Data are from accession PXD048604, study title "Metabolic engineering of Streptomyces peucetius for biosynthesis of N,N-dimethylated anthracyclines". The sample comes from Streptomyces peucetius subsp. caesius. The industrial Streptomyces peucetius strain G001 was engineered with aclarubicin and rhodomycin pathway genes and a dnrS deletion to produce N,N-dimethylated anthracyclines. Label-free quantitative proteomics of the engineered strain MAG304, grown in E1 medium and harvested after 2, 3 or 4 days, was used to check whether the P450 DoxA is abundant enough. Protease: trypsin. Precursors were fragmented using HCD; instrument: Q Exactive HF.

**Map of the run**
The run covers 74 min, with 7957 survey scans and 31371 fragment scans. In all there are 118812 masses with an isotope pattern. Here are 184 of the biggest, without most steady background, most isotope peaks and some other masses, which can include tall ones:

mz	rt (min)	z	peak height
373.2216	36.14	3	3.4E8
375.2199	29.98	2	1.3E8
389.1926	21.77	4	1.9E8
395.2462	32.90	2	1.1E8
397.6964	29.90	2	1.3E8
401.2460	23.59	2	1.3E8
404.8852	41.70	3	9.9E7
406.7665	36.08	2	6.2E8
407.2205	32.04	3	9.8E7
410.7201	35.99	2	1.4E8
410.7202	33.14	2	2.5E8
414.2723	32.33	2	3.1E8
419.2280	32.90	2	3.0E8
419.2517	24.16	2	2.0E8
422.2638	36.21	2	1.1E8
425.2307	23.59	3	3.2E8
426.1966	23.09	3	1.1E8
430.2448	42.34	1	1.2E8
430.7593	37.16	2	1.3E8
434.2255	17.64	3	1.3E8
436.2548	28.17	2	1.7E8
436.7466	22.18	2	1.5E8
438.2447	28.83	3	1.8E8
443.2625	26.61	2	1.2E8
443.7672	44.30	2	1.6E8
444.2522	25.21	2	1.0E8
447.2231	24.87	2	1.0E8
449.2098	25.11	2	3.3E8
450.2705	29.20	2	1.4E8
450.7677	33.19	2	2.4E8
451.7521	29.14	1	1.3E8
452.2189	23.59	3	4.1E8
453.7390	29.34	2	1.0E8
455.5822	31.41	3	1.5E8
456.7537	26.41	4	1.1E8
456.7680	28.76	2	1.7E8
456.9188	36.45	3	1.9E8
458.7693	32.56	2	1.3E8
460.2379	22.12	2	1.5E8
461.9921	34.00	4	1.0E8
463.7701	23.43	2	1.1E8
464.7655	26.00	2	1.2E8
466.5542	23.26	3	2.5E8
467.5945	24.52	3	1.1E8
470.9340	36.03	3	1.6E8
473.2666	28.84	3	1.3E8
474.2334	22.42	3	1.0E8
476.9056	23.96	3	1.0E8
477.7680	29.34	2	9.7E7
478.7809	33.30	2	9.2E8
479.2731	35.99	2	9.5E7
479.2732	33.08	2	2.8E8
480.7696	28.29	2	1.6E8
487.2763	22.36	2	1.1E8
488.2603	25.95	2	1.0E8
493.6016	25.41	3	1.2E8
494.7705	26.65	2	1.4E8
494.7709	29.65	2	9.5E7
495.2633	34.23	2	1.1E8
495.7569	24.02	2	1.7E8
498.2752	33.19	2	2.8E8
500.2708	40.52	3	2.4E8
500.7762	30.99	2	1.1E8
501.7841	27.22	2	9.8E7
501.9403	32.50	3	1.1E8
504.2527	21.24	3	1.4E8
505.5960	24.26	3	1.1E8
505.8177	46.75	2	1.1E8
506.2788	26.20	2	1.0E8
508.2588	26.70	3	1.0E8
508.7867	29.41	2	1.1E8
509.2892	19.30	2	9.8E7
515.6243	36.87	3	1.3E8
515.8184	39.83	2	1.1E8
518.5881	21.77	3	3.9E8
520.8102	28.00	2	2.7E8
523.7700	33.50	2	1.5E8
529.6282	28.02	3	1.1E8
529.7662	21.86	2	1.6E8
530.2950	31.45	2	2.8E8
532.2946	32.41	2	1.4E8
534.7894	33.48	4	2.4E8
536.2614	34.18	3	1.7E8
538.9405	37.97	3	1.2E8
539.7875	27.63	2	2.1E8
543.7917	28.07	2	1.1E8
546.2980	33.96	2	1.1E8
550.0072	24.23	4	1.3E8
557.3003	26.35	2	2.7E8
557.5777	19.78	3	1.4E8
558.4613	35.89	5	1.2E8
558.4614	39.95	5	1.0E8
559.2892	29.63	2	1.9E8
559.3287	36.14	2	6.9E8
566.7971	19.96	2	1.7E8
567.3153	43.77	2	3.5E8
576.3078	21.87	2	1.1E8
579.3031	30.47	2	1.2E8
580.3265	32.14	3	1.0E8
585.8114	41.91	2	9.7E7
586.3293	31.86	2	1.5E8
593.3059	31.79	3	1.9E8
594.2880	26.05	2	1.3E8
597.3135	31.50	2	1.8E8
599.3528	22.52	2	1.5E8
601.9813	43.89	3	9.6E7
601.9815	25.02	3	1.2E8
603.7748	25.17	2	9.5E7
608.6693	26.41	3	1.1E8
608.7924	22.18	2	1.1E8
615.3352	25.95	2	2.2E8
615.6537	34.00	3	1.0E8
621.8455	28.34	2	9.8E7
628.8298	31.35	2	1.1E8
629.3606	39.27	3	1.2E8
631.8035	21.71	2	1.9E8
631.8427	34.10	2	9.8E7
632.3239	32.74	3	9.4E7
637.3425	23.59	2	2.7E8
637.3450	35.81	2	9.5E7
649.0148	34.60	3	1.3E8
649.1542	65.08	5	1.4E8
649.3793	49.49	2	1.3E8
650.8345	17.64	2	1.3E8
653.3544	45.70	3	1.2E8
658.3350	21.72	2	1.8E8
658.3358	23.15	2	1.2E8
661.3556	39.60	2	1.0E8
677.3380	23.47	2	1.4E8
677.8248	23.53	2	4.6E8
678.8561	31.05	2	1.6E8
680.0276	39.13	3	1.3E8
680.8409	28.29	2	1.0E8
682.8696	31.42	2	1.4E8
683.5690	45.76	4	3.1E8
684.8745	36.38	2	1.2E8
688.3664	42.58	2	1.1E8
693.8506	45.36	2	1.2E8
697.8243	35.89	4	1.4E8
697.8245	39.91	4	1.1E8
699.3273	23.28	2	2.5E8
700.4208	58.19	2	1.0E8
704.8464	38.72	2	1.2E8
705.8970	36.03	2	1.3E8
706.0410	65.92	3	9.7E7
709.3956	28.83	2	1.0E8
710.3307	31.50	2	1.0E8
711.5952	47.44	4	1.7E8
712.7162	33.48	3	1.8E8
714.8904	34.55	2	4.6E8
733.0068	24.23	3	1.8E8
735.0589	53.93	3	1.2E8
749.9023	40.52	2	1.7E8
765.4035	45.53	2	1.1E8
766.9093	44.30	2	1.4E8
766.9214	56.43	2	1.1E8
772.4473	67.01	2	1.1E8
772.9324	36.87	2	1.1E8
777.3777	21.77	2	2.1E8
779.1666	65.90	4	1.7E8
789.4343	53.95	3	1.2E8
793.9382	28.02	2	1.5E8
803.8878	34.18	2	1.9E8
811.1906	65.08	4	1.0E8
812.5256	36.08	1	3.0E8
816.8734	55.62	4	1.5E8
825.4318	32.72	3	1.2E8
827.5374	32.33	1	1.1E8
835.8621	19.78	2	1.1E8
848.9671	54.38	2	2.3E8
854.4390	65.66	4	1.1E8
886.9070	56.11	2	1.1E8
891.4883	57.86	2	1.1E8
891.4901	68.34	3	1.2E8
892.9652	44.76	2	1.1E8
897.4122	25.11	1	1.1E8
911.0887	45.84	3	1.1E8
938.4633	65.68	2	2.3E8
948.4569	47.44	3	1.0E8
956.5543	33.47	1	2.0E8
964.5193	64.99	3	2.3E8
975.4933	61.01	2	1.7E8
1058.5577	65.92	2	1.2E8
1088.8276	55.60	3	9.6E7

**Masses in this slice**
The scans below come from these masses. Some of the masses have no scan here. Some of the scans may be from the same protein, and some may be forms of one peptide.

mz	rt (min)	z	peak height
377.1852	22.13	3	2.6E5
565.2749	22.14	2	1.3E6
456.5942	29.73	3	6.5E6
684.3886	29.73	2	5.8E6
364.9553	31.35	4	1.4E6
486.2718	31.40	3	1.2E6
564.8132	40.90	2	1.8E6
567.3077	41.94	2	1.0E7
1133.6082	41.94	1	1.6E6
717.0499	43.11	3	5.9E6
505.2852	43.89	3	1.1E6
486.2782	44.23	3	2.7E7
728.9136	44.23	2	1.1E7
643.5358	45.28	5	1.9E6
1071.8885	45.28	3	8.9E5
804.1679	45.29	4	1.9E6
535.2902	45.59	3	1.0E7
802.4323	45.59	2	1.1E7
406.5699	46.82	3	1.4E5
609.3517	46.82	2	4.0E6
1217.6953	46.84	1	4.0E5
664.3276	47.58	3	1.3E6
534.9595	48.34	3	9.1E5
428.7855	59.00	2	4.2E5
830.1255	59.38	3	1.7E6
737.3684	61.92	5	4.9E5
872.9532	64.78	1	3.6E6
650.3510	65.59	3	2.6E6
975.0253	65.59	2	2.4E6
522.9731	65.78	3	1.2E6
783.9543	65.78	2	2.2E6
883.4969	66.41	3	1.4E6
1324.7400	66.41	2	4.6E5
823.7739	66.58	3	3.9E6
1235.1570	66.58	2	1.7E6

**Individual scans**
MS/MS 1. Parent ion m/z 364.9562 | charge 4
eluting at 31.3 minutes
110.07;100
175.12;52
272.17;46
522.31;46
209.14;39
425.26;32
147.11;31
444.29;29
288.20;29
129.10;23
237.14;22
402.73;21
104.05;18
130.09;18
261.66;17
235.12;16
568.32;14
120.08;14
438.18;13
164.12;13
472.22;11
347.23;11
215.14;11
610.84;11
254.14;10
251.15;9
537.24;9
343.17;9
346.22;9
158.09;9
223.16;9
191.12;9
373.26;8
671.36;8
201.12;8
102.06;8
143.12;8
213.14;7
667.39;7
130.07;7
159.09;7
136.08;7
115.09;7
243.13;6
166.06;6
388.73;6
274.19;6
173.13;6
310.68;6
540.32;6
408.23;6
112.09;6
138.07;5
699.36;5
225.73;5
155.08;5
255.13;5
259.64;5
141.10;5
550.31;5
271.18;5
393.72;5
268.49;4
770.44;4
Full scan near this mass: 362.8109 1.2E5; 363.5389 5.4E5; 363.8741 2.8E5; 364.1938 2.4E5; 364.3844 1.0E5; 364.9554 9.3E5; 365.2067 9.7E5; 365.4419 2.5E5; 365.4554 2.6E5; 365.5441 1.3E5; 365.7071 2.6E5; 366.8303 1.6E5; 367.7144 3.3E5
Top hit: HVGGRLPSMPHIR (0.99)
Protein: 3-phosphoshikimate 1-carboxyvinyltransferase (aroA, A0ABY6IEF2)
Peaks accounted for:
175.12  y1
288.20  y2
425.26  y3
213.14  y3^2+
522.31  y4
261.66  y4^2+
610.84  y11^2+
237.14  b2
254.14  b5^2+
310.68  b6^2+
402.73  b8^2+
158.09  y1-17
408.23  y3-17
393.72  b8-18^2+
209.14  a2
223.16  int HI-28
235.12  int PH
251.15  int HI
104.05  immonium M
110.07  immonium H
112.09  immonium R-17

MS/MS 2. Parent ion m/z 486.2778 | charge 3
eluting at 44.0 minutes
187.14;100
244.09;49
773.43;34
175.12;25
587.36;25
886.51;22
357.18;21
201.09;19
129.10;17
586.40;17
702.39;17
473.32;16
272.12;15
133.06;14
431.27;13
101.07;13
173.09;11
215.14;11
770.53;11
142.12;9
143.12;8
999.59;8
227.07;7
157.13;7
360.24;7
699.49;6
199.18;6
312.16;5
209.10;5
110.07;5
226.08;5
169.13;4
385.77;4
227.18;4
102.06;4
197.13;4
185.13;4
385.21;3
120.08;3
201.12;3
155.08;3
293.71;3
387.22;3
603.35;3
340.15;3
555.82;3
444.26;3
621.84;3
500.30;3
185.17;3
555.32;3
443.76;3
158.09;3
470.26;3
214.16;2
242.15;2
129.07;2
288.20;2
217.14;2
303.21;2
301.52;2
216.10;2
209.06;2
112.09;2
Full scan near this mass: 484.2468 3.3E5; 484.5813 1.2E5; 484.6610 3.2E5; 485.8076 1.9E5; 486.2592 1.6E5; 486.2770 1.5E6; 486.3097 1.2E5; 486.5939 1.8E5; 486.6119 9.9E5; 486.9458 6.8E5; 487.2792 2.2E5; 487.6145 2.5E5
Top hit: TIDQLLADGVAGKR (0.99)
Peaks accounted for:
175.12  y1
303.21  y2
360.24  y3
431.27  y4
587.36  y6
702.39  y7
773.43  y8
387.22  y8^2+
886.51  y9
443.76  y9^2+
999.59  y10
500.30  y10^2+
621.84  y12^2+
215.14  b2
158.09  y1-17
555.32  y11-18^2+
197.13  b2-18
312.16  b3-18
187.14  a2
129.07  int AG
157.13  int LA-28
185.13  int LA
199.18  int LL-28
214.16  int QL-28
216.10  int DQ-28
227.18  int LL
242.15  int QL
244.09  int DQ
272.12  int DGV
357.18  int IDQ
470.26  int IDQL
101.07  immonium Q
112.09  immonium R-17
444.26  y9^2+ iso1
555.82  y11-18^2+ iso1

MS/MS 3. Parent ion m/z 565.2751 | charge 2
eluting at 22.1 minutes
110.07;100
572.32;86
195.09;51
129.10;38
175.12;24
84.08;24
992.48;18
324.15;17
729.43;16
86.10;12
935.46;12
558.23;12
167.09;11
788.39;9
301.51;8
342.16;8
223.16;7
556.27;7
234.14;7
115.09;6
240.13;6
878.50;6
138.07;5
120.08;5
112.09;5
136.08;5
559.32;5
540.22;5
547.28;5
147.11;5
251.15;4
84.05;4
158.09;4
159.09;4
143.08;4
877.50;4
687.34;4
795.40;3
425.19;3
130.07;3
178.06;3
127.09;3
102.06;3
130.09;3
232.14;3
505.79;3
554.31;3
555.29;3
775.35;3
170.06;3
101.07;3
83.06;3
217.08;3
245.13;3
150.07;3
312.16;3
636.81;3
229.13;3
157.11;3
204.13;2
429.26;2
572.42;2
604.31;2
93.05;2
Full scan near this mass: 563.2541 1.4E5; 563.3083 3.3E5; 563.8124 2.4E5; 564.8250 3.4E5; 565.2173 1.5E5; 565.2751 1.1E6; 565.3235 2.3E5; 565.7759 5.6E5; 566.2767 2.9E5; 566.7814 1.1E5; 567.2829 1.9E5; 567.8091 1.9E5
Top hit: HGFTDPSAAAR (0.99)
Peaks accounted for:
175.12  y1
572.32  y6
687.34  y7
788.39  y8
935.46  y9
992.48  y10
195.09  b2
342.16  b3
558.23  b5
157.11  y1-18
158.09  y1-17
229.13  y2-17
554.31  y6-18
555.29  y6-17
324.15  b3-18
425.19  b4-18
540.22  b5-18
167.09  a2
556.27  precursor-18^2+
115.09  int AA-28
143.08  int AA
217.08  int TD
110.07  immonium H
112.09  immonium R-17
120.08  immonium F

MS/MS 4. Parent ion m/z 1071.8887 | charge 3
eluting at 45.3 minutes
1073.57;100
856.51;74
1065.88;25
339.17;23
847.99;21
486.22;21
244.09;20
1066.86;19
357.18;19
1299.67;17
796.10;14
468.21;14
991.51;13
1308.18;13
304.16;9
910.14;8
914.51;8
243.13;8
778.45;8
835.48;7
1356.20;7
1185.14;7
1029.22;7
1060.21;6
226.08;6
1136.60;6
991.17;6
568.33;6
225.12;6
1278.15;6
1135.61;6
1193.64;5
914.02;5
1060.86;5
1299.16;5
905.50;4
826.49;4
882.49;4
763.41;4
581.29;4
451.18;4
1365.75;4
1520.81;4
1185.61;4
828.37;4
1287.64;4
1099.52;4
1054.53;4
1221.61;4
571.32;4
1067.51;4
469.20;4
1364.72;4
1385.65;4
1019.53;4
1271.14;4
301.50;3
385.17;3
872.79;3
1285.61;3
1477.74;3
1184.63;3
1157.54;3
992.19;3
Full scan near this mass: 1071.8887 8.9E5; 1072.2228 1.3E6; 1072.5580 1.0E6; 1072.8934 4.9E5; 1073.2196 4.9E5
Top hit: EINELGGDVTETEDGLHIRPRPLHGGVFR (0.90)
Protein: 3-phosphoshikimate 1-carboxyvinyltransferase (aroA, A0ABY6IEF2)
Peaks accounted for:
882.49  y8
568.33  y10^2+
856.51  y15^2+
914.02  y16^2+
1193.64  y21^2+
1308.18  y24^2+
1364.72  y25^2+
991.17  y27^3+
243.13  b2
357.18  b3
486.22  b4
828.37  b8
1157.54  b11
847.99  y15-17^2+
905.50  y16-17^2+
1184.63  y21-18^2+
1185.14  y21-17^2+
1271.14  y23-17^2+
1299.16  y24-18^2+
1356.20  y25-17^2+
1477.74  y27-17^2+
225.12  b2-18
339.17  b3-18
468.21  b4-18
581.29  b5-18
1065.88  precursor-18^3+
226.08  int NE-18
244.09  int NE
914.51  y16^2+ iso1
991.51  y27^3+ iso1

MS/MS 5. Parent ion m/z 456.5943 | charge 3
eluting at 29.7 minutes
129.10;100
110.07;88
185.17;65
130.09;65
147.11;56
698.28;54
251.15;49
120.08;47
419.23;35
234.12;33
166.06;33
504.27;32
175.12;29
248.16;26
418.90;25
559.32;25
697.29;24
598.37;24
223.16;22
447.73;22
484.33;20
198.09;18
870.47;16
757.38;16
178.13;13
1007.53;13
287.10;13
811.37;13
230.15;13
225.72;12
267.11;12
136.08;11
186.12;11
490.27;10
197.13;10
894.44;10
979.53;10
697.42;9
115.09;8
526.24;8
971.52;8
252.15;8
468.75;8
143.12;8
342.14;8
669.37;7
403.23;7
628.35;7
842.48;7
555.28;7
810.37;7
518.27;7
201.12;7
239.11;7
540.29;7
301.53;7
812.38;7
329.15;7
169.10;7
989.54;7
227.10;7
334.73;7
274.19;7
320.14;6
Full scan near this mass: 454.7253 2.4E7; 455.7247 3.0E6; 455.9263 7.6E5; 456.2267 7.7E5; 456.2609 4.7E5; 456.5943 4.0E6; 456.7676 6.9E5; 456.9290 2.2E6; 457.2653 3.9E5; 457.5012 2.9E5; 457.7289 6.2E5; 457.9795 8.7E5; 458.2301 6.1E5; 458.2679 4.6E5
Top hit: LHETDRLAALTK (0.90)
Protein: 3-phosphoshikimate 1-carboxyvinyltransferase (aroA, A0ABY6IEF2)
Peaks accounted for:
147.11  y1
248.16  y2
559.32  y10^2+
418.90  y11^3+
251.15  b2
468.75  b8^2+
1007.53  b9
504.27  b9^2+
129.10  y1-18
130.09  y1-17
230.15  y2-18
223.16  a2
110.07  immonium H
419.23  y11^3+ iso1

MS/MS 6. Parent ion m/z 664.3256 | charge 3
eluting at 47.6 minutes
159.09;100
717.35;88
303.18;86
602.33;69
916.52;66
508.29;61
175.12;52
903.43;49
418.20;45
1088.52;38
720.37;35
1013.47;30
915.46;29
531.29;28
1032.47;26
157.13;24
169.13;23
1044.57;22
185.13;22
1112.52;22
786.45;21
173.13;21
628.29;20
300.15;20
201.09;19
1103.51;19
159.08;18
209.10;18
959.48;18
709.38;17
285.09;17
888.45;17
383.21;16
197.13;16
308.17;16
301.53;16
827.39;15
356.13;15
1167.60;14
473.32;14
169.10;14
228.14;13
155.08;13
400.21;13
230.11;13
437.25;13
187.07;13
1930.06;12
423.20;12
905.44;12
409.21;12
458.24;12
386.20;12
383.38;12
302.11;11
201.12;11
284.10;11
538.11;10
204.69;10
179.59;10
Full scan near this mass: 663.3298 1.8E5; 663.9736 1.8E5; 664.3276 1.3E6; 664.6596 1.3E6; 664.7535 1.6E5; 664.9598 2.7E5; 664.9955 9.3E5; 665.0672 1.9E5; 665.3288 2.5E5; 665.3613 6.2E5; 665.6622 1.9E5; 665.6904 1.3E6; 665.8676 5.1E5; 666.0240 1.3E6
Top hit: TVVHAPDPAAEWDAIDAGR (0.99)
Peaks accounted for:
175.12  y1
303.18  y3
418.20  y4
531.29  y5
602.33  y6
717.35  y7
903.43  y8
1032.47  y9
1103.51  y10
201.12  b2
437.25  b4
508.29  b5
720.37  b7
409.21  b8^2+
888.45  b9
959.48  b10
1088.52  b11
400.21  b8-18^2+
173.13  a2
157.13  int AI-28
159.08  int DA-28
169.10  int AP
185.13  int AI
187.07  int DA
201.09  int AE
209.10  int HA
300.15  int DAI
308.17  int VHA
159.09  immonium W

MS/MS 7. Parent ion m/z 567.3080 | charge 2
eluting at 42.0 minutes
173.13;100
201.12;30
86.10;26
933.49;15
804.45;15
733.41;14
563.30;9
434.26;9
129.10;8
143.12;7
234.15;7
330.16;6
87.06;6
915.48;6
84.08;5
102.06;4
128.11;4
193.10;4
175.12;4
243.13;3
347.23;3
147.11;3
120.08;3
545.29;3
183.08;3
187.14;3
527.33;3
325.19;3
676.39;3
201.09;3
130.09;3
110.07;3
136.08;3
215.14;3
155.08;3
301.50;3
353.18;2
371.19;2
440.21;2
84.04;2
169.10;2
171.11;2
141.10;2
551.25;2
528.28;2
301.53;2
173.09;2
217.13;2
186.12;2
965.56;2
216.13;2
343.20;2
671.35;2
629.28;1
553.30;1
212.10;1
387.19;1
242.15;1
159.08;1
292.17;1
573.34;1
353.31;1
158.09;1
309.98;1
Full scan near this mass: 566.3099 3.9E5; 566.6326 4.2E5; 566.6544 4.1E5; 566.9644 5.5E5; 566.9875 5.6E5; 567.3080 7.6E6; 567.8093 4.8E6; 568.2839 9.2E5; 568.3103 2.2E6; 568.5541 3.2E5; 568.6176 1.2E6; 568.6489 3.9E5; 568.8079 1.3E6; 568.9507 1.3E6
Top hit: SLEAGLESLSK (0.99)
Peaks accounted for:
147.11  y1
234.15  y2
347.23  y3
434.26  y4
563.30  y5
676.39  y6
733.41  y7
804.45  y8
933.49  y9
201.12  b2
330.16  b3
129.10  y1-18
130.09  y1-17
216.13  y2-18
545.29  y5-18
915.48  y9-18
440.21  b5-18
553.30  b6-18
173.13  a2
143.12  int GL-28
171.11  int GL
173.09  int EA-28
183.08  int EA-18
201.09  int EA
215.14  int LE-28
242.15  int AGL
243.13  int LE
371.19  int LEAG
84.04  immonium E-18
84.08  immonium K-17
86.10  immonium L/I
102.06  immonium E

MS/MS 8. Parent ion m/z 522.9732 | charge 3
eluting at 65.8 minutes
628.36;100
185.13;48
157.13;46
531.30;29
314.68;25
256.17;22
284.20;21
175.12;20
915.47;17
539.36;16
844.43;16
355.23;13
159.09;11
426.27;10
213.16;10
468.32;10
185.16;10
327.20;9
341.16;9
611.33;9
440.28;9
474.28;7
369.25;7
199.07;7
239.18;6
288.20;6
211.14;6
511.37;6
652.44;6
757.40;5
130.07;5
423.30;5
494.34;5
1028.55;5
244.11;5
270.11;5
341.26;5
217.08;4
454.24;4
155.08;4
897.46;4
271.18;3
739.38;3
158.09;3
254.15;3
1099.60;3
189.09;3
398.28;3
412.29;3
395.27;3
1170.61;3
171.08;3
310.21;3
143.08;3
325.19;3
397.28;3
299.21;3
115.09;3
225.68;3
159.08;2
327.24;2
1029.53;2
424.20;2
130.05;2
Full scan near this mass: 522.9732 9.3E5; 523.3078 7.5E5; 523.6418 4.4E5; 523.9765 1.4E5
Top hit: ALVLAALASEPGWLR (0.99)
Protein: 3-phosphoshikimate 1-carboxyvinyltransferase (aroA, A0ABY6IEF2)
Peaks accounted for:
175.12  y1
288.20  y2
474.28  y3
531.30  y4
628.36  y5
314.68  y5^2+
757.40  y6
844.43  y7
915.47  y8
1028.55  y9
1099.60  y10
185.13  b2
284.20  b3
397.28  b4
468.32  b5
539.36  b6
652.44  b7
158.09  y1-17
271.18  y2-17
611.33  y5-17
739.38  y6-18
897.46  y8-18
157.13  a2
115.09  int AA-28
143.08  int AA
155.08  int PG
159.08  int AS
185.16  int LV-28
189.09  int SE-28
199.07  int SE-18
213.16  int LV
217.08  int SE
244.11  int GW
256.17  int LAA
327.20  int AALA
341.16  int PGW
355.23  int VLAA
369.25  int LAAL
159.09  immonium W

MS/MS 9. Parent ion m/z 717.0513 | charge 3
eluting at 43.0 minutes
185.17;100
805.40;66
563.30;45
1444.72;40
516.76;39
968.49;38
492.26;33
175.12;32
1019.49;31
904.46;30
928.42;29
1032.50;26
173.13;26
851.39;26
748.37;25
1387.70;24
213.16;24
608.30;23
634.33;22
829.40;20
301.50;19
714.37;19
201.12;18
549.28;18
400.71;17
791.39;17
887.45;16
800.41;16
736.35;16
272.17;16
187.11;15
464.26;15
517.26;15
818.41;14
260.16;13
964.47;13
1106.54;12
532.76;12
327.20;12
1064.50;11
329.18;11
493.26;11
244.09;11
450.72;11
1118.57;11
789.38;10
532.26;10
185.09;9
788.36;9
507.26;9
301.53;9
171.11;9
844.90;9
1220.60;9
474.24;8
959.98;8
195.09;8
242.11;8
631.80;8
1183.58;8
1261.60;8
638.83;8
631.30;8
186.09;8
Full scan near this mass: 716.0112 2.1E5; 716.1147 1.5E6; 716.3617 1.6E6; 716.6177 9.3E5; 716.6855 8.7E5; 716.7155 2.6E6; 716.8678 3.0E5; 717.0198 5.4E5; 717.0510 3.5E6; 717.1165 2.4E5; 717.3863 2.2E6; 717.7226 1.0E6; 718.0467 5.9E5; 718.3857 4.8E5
Top hit: VIPSGLHGPATVDVGNAGTVMR isolated at M+1 (0.99)
Protein: 3-phosphoshikimate 1-carboxyvinyltransferase (aroA, A0ABY6IEF2)
Peaks accounted for:
175.12  y1
563.30  y5
634.33  y6
748.37  y7
805.40  y8
904.46  y9
1019.49  y10
1118.57  y11
1387.70  y14
1444.72  y15
791.39  y16^2+
968.49  y20^2+
213.16  b2
788.36  y8-17
887.45  y9-17
959.98  y20-17^2+
185.17  a2
171.11  int GL
173.13  int TV-28
185.09  int PS
186.09  int NA
195.09  int HG
201.12  int TV
329.18  int AGTV
492.26  int PSGLH
549.28  int PSGLHG

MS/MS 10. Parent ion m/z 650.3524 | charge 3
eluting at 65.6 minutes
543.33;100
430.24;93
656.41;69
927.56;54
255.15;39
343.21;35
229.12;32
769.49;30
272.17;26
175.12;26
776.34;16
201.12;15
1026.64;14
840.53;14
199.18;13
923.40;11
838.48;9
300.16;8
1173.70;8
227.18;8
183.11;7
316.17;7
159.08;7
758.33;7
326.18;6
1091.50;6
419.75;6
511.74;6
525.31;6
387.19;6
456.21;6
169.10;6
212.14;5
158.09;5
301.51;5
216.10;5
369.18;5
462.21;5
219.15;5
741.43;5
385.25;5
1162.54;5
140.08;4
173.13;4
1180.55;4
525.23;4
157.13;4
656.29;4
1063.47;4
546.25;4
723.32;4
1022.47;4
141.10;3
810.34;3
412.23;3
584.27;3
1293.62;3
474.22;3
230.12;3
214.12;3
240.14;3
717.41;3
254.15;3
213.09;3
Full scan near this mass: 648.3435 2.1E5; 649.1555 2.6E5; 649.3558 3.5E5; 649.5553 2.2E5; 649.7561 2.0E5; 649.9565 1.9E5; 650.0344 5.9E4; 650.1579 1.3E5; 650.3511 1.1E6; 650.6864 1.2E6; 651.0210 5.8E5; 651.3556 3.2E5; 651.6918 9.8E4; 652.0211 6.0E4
Top hit: IDASSSSQFVSALLLSAPR (0.99)
Protein: 3-phosphoshikimate 1-carboxyvinyltransferase (aroA, A0ABY6IEF2)
Peaks accounted for:
175.12  y1
272.17  y2
343.21  y3
430.24  y4
543.33  y5
656.41  y6
769.49  y7
385.25  y7^2+
840.53  y8
927.56  y9
1026.64  y10
1173.70  y11
229.12  b2
300.16  b3
387.19  b4
474.22  b5
776.34  b8
923.40  b9
1022.47  b10
1180.55  b12
158.09  y1-17
255.15  y2-17
326.18  y3-17
412.23  y4-18
525.31  y5-18
369.18  b4-18
456.21  b5-18
758.33  b8-18
1091.50  b11-18
1162.54  b12-18
201.12  a2
141.10  int AP-28
159.08  int AS
169.10  int AP
199.18  int LL-28
216.10  int SQ
227.18  int LL

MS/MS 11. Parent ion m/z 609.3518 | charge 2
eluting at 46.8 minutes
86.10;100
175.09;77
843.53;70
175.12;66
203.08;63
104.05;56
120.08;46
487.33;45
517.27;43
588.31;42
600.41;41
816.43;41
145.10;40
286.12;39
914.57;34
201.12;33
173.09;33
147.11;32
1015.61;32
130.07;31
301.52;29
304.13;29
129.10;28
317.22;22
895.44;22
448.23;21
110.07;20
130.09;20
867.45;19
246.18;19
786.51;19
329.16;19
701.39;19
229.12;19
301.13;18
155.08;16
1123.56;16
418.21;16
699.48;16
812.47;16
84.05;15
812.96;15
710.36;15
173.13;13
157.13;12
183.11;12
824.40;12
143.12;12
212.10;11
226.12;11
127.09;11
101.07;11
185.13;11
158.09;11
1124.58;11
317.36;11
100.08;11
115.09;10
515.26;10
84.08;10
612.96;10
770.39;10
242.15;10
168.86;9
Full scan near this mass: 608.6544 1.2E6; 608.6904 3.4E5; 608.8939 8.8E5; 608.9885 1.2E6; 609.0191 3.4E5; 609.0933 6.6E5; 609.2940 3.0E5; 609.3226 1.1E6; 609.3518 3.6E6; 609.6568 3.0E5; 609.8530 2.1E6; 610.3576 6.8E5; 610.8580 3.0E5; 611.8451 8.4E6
Top hit: MATAGSVIGLAVK (0.99)
Protein: 3-phosphoshikimate 1-carboxyvinyltransferase (aroA, A0ABY6IEF2)
Peaks accounted for:
147.11  y1
246.18  y2
317.22  y3
487.33  y5
600.41  y6
699.48  y7
786.51  y8
843.53  y9
914.57  y10
1015.61  y11
203.08  b2
304.13  b3
129.10  y1-18
130.09  y1-17
286.12  b3-18
770.39  b9-18
175.09  a2
145.10  int AT-28
155.08  int AT-18
173.09  int AT
84.08  immonium K-17
86.10  immonium L/I
104.05  immonium M
Apparently also in the isolation window: LDRPPMNALDIAVQDR (3+), giving y1 175.12, b2 229.12, y3 418.21, y4 517.27, y5 588.31, y6 701.39, b6 710.36, y7 816.43, b8 895.44, b10 1123.56

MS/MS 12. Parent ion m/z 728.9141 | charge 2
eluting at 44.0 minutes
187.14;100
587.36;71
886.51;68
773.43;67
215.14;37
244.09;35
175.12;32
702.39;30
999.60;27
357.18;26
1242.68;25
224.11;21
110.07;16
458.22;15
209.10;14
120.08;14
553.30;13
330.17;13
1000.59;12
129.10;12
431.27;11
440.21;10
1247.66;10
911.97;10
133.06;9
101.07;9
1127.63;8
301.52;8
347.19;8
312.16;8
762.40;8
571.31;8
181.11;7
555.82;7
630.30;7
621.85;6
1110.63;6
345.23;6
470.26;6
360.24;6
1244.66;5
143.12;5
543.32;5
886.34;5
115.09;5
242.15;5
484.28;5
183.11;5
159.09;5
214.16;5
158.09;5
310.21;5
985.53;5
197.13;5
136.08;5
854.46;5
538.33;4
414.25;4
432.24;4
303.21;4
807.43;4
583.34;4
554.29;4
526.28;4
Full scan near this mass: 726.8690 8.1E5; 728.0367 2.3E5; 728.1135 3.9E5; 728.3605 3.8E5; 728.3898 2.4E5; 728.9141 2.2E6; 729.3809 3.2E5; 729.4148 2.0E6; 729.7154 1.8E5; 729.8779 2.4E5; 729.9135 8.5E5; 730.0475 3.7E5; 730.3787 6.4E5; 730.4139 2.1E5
The same neutral mass as scan 2, in a different charge state and at about the same time. The peaks in common include that scan's y3, y4, y6, y7, y8, y9, y10 and y12^2+.
Top hit: TIDQLLADGVAGKR (0.99)
Peaks accounted for:
175.12  y1
303.21  y2
360.24  y3
431.27  y4
587.36  y6
702.39  y7
773.43  y8
886.51  y9
999.60  y10
1242.68  y12
621.85  y12^2+
215.14  b2
330.17  b3
458.22  b4
571.31  b5
158.09  y1-17
414.25  y4-17
1110.63  y11-17
555.82  y11-17^2+
197.13  b2-18
312.16  b3-18
440.21  b4-18
553.30  b5-18
187.14  a2
543.32  a5
214.16  int QL-28
242.15  int QL
244.09  int DQ
357.18  int IDQ
470.26  int IDQL
101.07  immonium Q

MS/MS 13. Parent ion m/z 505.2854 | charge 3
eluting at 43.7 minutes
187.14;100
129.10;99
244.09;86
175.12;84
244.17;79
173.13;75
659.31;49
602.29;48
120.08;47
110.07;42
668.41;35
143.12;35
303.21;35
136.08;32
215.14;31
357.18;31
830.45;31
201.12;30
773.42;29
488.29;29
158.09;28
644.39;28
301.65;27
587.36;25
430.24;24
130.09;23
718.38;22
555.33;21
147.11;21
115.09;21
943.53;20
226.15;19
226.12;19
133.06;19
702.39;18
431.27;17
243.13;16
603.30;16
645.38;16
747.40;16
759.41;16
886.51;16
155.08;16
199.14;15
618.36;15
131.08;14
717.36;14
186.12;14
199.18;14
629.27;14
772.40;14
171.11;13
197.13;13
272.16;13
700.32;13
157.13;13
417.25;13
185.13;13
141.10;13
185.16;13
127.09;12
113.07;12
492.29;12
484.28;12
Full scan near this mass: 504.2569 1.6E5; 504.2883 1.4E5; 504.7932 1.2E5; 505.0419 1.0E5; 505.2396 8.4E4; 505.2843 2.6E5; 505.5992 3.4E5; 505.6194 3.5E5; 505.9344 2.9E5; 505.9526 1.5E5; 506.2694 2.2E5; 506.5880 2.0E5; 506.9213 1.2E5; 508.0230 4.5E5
Compared with scan 12, the neutral mass is about 57.02 Da heavier. Shared peaks include scan 12's b2 and y1. Shifted by that mass: scan 12's y3 to 417.25, y4 to 488.29, y6 to 644.39, y7 to 759.41, y8 to 830.45.
Top hit: TIDQLLADGVAGK(+57.02)R (0.65)
Peaks accounted for:
175.12  y1
417.25  y3
488.29  y4
587.36  y5
644.39  y6
759.41  y7
830.45  y8
943.53  y9
215.14  b2
158.09  y1-17
197.13  b2-18
187.14  a2
244.09  int ADG
357.18  int IDQ

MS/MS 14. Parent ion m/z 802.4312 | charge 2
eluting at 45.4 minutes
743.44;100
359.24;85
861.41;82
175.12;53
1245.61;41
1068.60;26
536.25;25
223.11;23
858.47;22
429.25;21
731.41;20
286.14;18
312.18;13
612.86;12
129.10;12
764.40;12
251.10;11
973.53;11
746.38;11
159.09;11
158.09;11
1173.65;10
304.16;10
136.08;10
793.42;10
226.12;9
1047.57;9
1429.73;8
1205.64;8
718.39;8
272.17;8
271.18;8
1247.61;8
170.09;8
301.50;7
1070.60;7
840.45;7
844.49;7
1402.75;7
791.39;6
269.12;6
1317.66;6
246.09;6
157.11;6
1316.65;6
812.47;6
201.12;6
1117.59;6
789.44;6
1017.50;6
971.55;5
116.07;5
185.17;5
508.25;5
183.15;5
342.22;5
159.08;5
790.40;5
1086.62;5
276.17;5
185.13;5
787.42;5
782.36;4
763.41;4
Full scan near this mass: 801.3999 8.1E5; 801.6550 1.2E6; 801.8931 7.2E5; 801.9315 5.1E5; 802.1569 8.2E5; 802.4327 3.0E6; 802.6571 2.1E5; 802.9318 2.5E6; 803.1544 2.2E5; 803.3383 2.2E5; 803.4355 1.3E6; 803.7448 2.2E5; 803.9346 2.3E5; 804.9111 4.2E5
Top hit: SYERPLN(+0.98)GVIDALR (0.99)
Protein: 3-phosphoshikimate 1-carboxyvinyltransferase (aroA, A0ABY6IEF2)
Peaks accounted for:
175.12  y1
359.24  y3
743.44  y7
858.47  y8
971.55  y9
1068.60  y10
612.86  y11^2+
251.10  b2
536.25  b4
746.38  b6
861.41  b7
1017.50  b9
1245.61  b11
1316.65  b12
1429.73  b13
157.11  y1-18
158.09  y1-17
271.18  y2-17
840.45  y8-18
223.11  a2
508.25  a4
718.39  a6
793.42  precursor-18^2+
185.13  int AL
286.14  int LN(+0.98)G
136.08  immonium Y
1317.66  b12 iso1

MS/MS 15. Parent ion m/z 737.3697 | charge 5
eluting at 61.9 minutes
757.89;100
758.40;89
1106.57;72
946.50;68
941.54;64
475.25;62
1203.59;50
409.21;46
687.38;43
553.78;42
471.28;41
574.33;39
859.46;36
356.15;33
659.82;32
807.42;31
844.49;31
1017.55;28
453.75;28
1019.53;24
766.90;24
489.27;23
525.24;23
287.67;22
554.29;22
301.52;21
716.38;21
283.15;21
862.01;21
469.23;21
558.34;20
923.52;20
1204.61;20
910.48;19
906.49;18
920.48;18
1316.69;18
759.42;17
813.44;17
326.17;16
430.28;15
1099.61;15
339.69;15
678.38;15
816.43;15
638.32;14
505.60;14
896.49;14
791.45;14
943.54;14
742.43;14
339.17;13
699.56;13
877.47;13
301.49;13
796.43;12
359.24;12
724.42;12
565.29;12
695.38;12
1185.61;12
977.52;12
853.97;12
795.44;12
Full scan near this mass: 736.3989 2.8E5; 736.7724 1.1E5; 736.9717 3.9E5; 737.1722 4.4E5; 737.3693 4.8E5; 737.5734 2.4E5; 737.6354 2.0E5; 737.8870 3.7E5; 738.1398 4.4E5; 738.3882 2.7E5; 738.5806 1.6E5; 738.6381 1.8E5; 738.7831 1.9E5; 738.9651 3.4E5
Top hit: no confident match

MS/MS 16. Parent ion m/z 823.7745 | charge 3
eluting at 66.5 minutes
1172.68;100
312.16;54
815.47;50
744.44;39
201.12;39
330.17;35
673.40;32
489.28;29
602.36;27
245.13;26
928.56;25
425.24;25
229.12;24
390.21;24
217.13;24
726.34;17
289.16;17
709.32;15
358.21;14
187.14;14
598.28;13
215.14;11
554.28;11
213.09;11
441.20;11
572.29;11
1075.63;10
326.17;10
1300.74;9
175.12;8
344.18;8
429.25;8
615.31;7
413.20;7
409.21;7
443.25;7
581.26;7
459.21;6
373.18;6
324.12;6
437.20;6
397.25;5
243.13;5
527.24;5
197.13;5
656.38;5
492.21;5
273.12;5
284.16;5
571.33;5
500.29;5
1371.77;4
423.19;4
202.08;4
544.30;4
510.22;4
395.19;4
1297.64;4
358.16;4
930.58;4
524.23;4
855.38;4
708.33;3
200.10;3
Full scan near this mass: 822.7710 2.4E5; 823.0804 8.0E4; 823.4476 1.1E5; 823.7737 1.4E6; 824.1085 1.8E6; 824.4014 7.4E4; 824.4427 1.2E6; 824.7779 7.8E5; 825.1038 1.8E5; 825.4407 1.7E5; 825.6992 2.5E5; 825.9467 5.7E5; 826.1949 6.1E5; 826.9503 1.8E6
Top hit: DLTIEPDLSNAQPFLAAALVTGGR (0.99)
Protein: 3-phosphoshikimate 1-carboxyvinyltransferase (aroA, A0ABY6IEF2)
Peaks accounted for:
175.12  y1
289.16  y3
390.21  y4
489.28  y5
602.36  y6
673.40  y7
744.44  y8
815.47  y9
928.56  y10
1075.63  y11
1172.68  y12
1300.74  y13
1371.77  y14
229.12  b2
330.17  b3
443.25  b4
572.29  b5
1297.64  b12
373.18  y4-17
656.38  y7-17
312.16  b3-18
425.24  b4-18
554.28  b5-18
201.12  a2
544.30  a5
187.14  int LT-28
197.13  int LT-18
200.10  int AQ
202.08  int SN
213.09  int PD
215.14  int LT
217.13  int PF-28
243.13  int IE
245.13  int PF
273.12  int SNA
326.17  int PDL
344.18  int TIE
358.21  int PFL
413.20  int PDLS
429.25  int PFLA
500.29  int PFLAA
527.24  int PDLSN
571.33  int PFLAAA
598.28  int PDLSNA

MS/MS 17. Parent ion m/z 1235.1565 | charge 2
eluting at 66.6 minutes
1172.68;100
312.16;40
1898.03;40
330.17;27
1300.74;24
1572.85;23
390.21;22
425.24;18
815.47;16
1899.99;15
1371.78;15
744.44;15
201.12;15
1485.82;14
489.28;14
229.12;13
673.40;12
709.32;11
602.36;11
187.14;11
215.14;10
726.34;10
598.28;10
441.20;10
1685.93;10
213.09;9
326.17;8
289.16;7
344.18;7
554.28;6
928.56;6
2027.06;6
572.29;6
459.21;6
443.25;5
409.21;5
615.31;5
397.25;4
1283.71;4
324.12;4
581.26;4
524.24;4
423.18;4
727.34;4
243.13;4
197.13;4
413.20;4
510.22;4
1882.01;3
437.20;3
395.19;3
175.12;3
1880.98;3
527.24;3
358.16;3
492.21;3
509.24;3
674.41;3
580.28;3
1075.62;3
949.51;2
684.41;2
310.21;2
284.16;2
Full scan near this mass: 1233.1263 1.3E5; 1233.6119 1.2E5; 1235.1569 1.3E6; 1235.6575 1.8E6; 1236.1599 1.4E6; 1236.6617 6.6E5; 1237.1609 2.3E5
The same neutral mass as scan 16, at another charge and at about the same time. Shared peaks include that scan's y7, y8, y9, y10, y11, y12, y13 and y14.
Top hit: DLTIEPDLSNAQPFLAAALVTGGR (0.99)
Protein: 3-phosphoshikimate 1-carboxyvinyltransferase (aroA, A0ABY6IEF2)
Peaks accounted for:
175.12  y1
289.16  y3
390.21  y4
489.28  y5
602.36  y6
673.40  y7
744.44  y8
815.47  y9
928.56  y10
1075.62  y11
1172.68  y12
1300.74  y13
1371.78  y14
1485.82  y15
1572.85  y16
1685.93  y17
1898.03  y19
949.51  y19^2+
2027.06  y20
229.12  b2
330.17  b3
443.25  b4
572.29  b5
1283.71  y13-17
1880.98  y19-17
312.16  b3-18
425.24  b4-18
554.28  b5-18
201.12  a2
187.14  int LT-28
197.13  int LT-18
213.09  int PD
215.14  int LT
243.13  int IE
326.17  int PDL
344.18  int TIE
413.20  int PDLS
527.24  int PDLSN
598.28  int PDLSNA

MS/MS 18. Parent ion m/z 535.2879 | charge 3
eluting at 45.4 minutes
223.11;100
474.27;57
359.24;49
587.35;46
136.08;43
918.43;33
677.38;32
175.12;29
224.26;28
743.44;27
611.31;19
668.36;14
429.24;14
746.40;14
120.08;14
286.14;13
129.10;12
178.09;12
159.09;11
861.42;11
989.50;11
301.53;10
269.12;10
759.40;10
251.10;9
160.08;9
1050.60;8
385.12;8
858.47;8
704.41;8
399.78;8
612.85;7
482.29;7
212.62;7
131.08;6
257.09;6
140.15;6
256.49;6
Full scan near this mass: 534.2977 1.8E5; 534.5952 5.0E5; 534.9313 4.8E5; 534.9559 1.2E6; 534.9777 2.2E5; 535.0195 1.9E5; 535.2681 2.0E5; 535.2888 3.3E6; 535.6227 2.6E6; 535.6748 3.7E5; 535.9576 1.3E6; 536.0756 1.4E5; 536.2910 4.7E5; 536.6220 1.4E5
The same neutral mass as scan 14, at another charge and at about the same time. Shared peaks include scan 14's b2, b7, y1, y3, y7, y8 and y11^2+.
Top hit: SYERPLN(+0.98)GVIDALR (0.90)
Protein: 3-phosphoshikimate 1-carboxyvinyltransferase (aroA, A0ABY6IEF2)
Peaks accounted for:
175.12  y1
359.24  y3
474.27  y4
587.35  y5
743.44  y7
858.47  y8
612.85  y11^2+
677.38  y12^2+
251.10  b2
861.42  b7
918.43  b8
1050.60  y10-18
223.11  a2
136.08  immonium Y

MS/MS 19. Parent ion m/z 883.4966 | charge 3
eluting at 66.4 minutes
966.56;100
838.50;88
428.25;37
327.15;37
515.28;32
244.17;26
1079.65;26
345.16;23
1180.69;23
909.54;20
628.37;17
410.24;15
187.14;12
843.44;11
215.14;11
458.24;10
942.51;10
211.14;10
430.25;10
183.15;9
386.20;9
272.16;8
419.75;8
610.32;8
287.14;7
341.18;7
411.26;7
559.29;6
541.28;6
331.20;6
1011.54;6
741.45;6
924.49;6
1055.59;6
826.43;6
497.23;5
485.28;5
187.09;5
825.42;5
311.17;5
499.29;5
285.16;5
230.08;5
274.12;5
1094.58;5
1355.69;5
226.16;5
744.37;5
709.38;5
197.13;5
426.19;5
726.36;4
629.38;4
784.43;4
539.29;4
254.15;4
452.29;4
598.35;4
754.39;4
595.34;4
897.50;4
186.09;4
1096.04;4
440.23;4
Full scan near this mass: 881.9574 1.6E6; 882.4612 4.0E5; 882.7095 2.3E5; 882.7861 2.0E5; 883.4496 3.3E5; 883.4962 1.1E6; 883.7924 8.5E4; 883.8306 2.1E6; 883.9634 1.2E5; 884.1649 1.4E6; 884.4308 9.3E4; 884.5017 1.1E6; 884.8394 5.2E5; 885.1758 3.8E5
Top hit: ASWITGQVVLADGGLTLGAPLLSPSPK (0.99)
Peaks accounted for:
244.17  y2
331.20  y3
428.25  y4
515.28  y5
628.37  y6
741.45  y7
838.50  y8
419.75  y8^2+
909.54  y9
966.56  y10
1079.65  y11
1180.69  y12
345.16  b3
458.24  b4
559.29  b5
744.37  b7
843.44  b8
942.51  b9
1055.59  b10
1355.69  b14
226.16  y2-18
410.24  y4-18
327.15  b3-18
440.23  b4-18
541.28  b5-18
726.36  b7-18
825.42  b8-18
924.49  b9-18
430.25  a4
183.15  int PL-28
186.09  int GQ
187.14  int IT-28
197.13  int IT-18
211.14  int PL
215.14  int IT
230.08  int DGG
254.15  int ITG-18
272.16  int ITG
274.12  int SW
285.16  int GQV
287.14  int TGQ
386.20  int TGQV
411.26  int PLLS

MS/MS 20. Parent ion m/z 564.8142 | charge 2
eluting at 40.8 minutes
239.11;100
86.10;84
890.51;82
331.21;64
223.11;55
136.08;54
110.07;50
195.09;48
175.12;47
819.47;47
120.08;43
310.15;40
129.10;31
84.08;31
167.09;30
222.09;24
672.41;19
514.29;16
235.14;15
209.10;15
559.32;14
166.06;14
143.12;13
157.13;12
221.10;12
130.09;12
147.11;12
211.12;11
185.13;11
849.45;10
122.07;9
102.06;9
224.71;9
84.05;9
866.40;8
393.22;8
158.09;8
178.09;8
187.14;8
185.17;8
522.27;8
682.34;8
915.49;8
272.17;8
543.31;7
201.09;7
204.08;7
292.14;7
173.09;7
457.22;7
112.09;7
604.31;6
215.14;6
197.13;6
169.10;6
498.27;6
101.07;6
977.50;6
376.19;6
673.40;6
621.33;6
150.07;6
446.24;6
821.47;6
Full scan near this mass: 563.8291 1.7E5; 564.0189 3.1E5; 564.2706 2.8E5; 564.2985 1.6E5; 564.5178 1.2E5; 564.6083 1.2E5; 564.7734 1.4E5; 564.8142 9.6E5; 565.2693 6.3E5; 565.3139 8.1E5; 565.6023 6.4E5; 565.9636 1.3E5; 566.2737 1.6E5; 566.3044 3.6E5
Top hit: THAFLLDGVR (0.99)
Peaks accounted for:
175.12  y1
331.21  y3
446.24  y4
559.32  y5
672.41  y6
819.47  y7
890.51  y8
514.29  y9^2+
239.11  b2
310.15  b3
457.22  b4
158.09  y1-17
221.10  b2-18
292.14  b3-18
211.12  a2
209.10  int HA
86.10  immonium L/I
110.07  immonium H
112.09  immonium R-17
120.08  immonium F

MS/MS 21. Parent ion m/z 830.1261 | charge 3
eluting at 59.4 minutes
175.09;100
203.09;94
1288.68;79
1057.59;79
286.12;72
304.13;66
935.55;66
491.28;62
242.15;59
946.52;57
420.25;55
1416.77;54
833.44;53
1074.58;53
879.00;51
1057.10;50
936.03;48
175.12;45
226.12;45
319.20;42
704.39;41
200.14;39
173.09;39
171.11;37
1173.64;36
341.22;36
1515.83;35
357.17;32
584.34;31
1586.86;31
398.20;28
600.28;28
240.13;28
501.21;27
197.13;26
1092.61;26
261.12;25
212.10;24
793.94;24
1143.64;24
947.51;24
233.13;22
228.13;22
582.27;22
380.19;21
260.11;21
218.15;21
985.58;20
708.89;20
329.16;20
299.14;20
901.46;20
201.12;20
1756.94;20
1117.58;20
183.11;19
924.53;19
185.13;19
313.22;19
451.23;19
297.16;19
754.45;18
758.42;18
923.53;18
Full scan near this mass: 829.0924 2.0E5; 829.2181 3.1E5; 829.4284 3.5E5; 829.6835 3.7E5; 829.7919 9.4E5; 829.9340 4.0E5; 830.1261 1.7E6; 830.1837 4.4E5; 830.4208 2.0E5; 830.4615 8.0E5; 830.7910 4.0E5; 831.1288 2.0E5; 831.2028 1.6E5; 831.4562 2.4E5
Top hit: MATAGSVIGLAVKDVQIENVATTAK isolated at M+1 (0.99)
Protein: 3-phosphoshikimate 1-carboxyvinyltransferase (aroA, A0ABY6IEF2)
Peaks accounted for:
218.15  y2
319.20  y3
420.25  y4
491.28  y5
704.39  y7
833.44  y8
946.52  y9
1074.58  y10
1173.64  y11
1288.68  y12
1416.77  y13
708.89  y13^2+
1515.83  y14
758.42  y14^2+
1586.86  y15
793.94  y15^2+
879.00  y17^2+
935.55  y18^2+
1057.10  y21^2+
1092.61  y22^2+
203.09  b2
304.13  b3
200.14  y2-18
201.12  y2-17
286.12  b3-18
357.17  b4-18
501.21  b6-18
600.28  b7-18
175.09  a2
171.11  int IG
173.09  int AT
185.13  int LA
228.13  int VQ
242.15  int QI
341.22  int VQI

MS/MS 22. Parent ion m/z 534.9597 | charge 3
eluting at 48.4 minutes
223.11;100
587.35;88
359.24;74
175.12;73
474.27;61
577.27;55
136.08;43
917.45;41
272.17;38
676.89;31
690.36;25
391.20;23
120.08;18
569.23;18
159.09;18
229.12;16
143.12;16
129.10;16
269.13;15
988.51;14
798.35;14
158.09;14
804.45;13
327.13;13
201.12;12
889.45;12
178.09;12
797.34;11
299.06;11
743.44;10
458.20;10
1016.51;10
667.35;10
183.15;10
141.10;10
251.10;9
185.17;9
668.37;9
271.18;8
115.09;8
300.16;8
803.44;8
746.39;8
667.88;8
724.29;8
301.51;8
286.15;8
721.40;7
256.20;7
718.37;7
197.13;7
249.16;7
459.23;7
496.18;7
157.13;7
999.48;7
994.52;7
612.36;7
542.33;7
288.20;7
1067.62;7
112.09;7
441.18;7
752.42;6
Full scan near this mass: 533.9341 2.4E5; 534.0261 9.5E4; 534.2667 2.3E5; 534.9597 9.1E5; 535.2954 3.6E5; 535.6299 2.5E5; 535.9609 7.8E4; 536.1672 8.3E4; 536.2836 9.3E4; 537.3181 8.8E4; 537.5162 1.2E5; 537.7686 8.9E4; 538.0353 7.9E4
Against scan 18, the neutral mass is about 0.98 Da lighter. Shared peaks include scan 18's b2, y1, y3, y4, y5 and y7. Moved by the same mass, divided by the ion's charge: scan 18's b8 to 917.45, y11^2+ to 612.36, y12^2+ to 676.89.
Top hit: SYERPLNGVIDALR (0.99)
Protein: 3-phosphoshikimate 1-carboxyvinyltransferase (aroA, A0ABY6IEF2)
Peaks accounted for:
175.12  y1
288.20  y2
359.24  y3
474.27  y4
587.35  y5
743.44  y7
1067.62  y10
612.36  y11^2+
676.89  y12^2+
251.10  b2
746.39  b6
917.45  b8
459.23  b8^2+
1016.51  b9
158.09  y1-17
271.18  y2-17
667.88  y12-18^2+
668.37  y12-17^2+
999.48  b9-17
223.11  a2
889.45  a8
201.12  int ID-28
229.12  int ID
286.15  int ER
300.16  int IDA
112.09  immonium R-17
136.08  immonium Y

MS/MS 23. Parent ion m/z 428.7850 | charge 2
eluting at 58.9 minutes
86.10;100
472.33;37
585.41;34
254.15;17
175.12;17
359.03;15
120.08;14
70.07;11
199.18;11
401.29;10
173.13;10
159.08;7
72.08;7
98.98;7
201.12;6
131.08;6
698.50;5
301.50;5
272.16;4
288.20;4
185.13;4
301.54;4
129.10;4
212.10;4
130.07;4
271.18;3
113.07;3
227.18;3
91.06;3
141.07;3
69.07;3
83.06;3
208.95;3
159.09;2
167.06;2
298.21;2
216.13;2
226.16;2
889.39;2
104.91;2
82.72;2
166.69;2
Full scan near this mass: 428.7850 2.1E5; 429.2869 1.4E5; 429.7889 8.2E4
Top hit: ASILALLR (0.99)
Peaks accounted for:
175.12  y1
288.20  y2
401.29  y3
472.33  y4
585.41  y5
698.50  y6
159.08  b2
272.16  b3
271.18  y2-17
141.07  b2-18
254.15  b3-18
131.08  a2
173.13  int SI-28
185.13  int LA
199.18  int IL-28
201.12  int SI
227.18  int IL
86.10  immonium L/I

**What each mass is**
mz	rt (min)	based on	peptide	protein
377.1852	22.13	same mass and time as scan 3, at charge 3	HGFTDPSAAAR	-
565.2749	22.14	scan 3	HGFTDPSAAAR	-
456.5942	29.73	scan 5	LHETDRLAALTK	aroA
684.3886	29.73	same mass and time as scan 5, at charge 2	LHETDRLAALTK	aroA
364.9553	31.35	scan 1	HVGGRLPSMPHIR	aroA
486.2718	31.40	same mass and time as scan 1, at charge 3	HVGGRLPSMPHIR	aroA
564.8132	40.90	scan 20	THAFLLDGVR	-
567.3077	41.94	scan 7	SLEAGLESLSK	-
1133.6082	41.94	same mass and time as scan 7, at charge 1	SLEAGLESLSK	-
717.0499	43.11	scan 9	VIPSGLHGPATVDVGNAGTVMR isolated at M+1	aroA
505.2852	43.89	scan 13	TIDQLLADGVAGK(+57.02)R (uncertain)	-
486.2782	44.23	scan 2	TIDQLLADGVAGKR	-
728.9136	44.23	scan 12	TIDQLLADGVAGKR	-
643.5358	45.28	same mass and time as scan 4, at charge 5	EINELGGDVTETEDGLHIRPRPLHGGVFR	aroA
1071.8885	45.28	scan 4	EINELGGDVTETEDGLHIRPRPLHGGVFR	aroA
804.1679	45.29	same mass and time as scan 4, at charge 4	EINELGGDVTETEDGLHIRPRPLHGGVFR	aroA
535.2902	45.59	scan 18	SYERPLN(+0.98)GVIDALR	aroA
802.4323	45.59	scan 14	SYERPLN(+0.98)GVIDALR	aroA
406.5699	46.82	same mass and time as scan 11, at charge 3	MATAGSVIGLAVK	aroA
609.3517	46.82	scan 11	MATAGSVIGLAVK	aroA
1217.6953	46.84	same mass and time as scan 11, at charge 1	MATAGSVIGLAVK	aroA
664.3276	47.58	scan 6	TVVHAPDPAAEWDAIDAGR	-
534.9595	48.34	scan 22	SYERPLNGVIDALR	aroA
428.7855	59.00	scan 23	ASILALLR	-
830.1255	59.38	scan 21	MATAGSVIGLAVKDVQIENVATTAK isolated at M+1	aroA
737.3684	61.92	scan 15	unknown	-
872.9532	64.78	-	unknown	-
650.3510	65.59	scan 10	IDASSSSQFVSALLLSAPR	aroA
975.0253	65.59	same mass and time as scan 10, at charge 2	IDASSSSQFVSALLLSAPR	aroA
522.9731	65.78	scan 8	ALVLAALASEPGWLR	aroA
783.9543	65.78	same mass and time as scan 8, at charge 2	ALVLAALASEPGWLR	aroA
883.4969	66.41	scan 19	ASWITGQVVLADGGLTLGAPLLSPSPK	-
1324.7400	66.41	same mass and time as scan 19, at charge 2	ASWITGQVVLADGGLTLGAPLLSPSPK	-
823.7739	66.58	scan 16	DLTIEPDLSNAQPFLAAALVTGGR	aroA
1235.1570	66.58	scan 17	DLTIEPDLSNAQPFLAAALVTGGR	aroA

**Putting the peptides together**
- Scans 1, 4, 5, 8, 9, 10, 11, 14, 16, 17, 18, 21 and 22: 10 peptides of 3-phosphoshikimate 1-carboxyvinyltransferase (aroA, A0ABY6IEF2). These scans cover residues 36-50, 98-119, 140-153, 184-202, 211-223, 259-282, 367-407 and 414-438 of its 453 residues.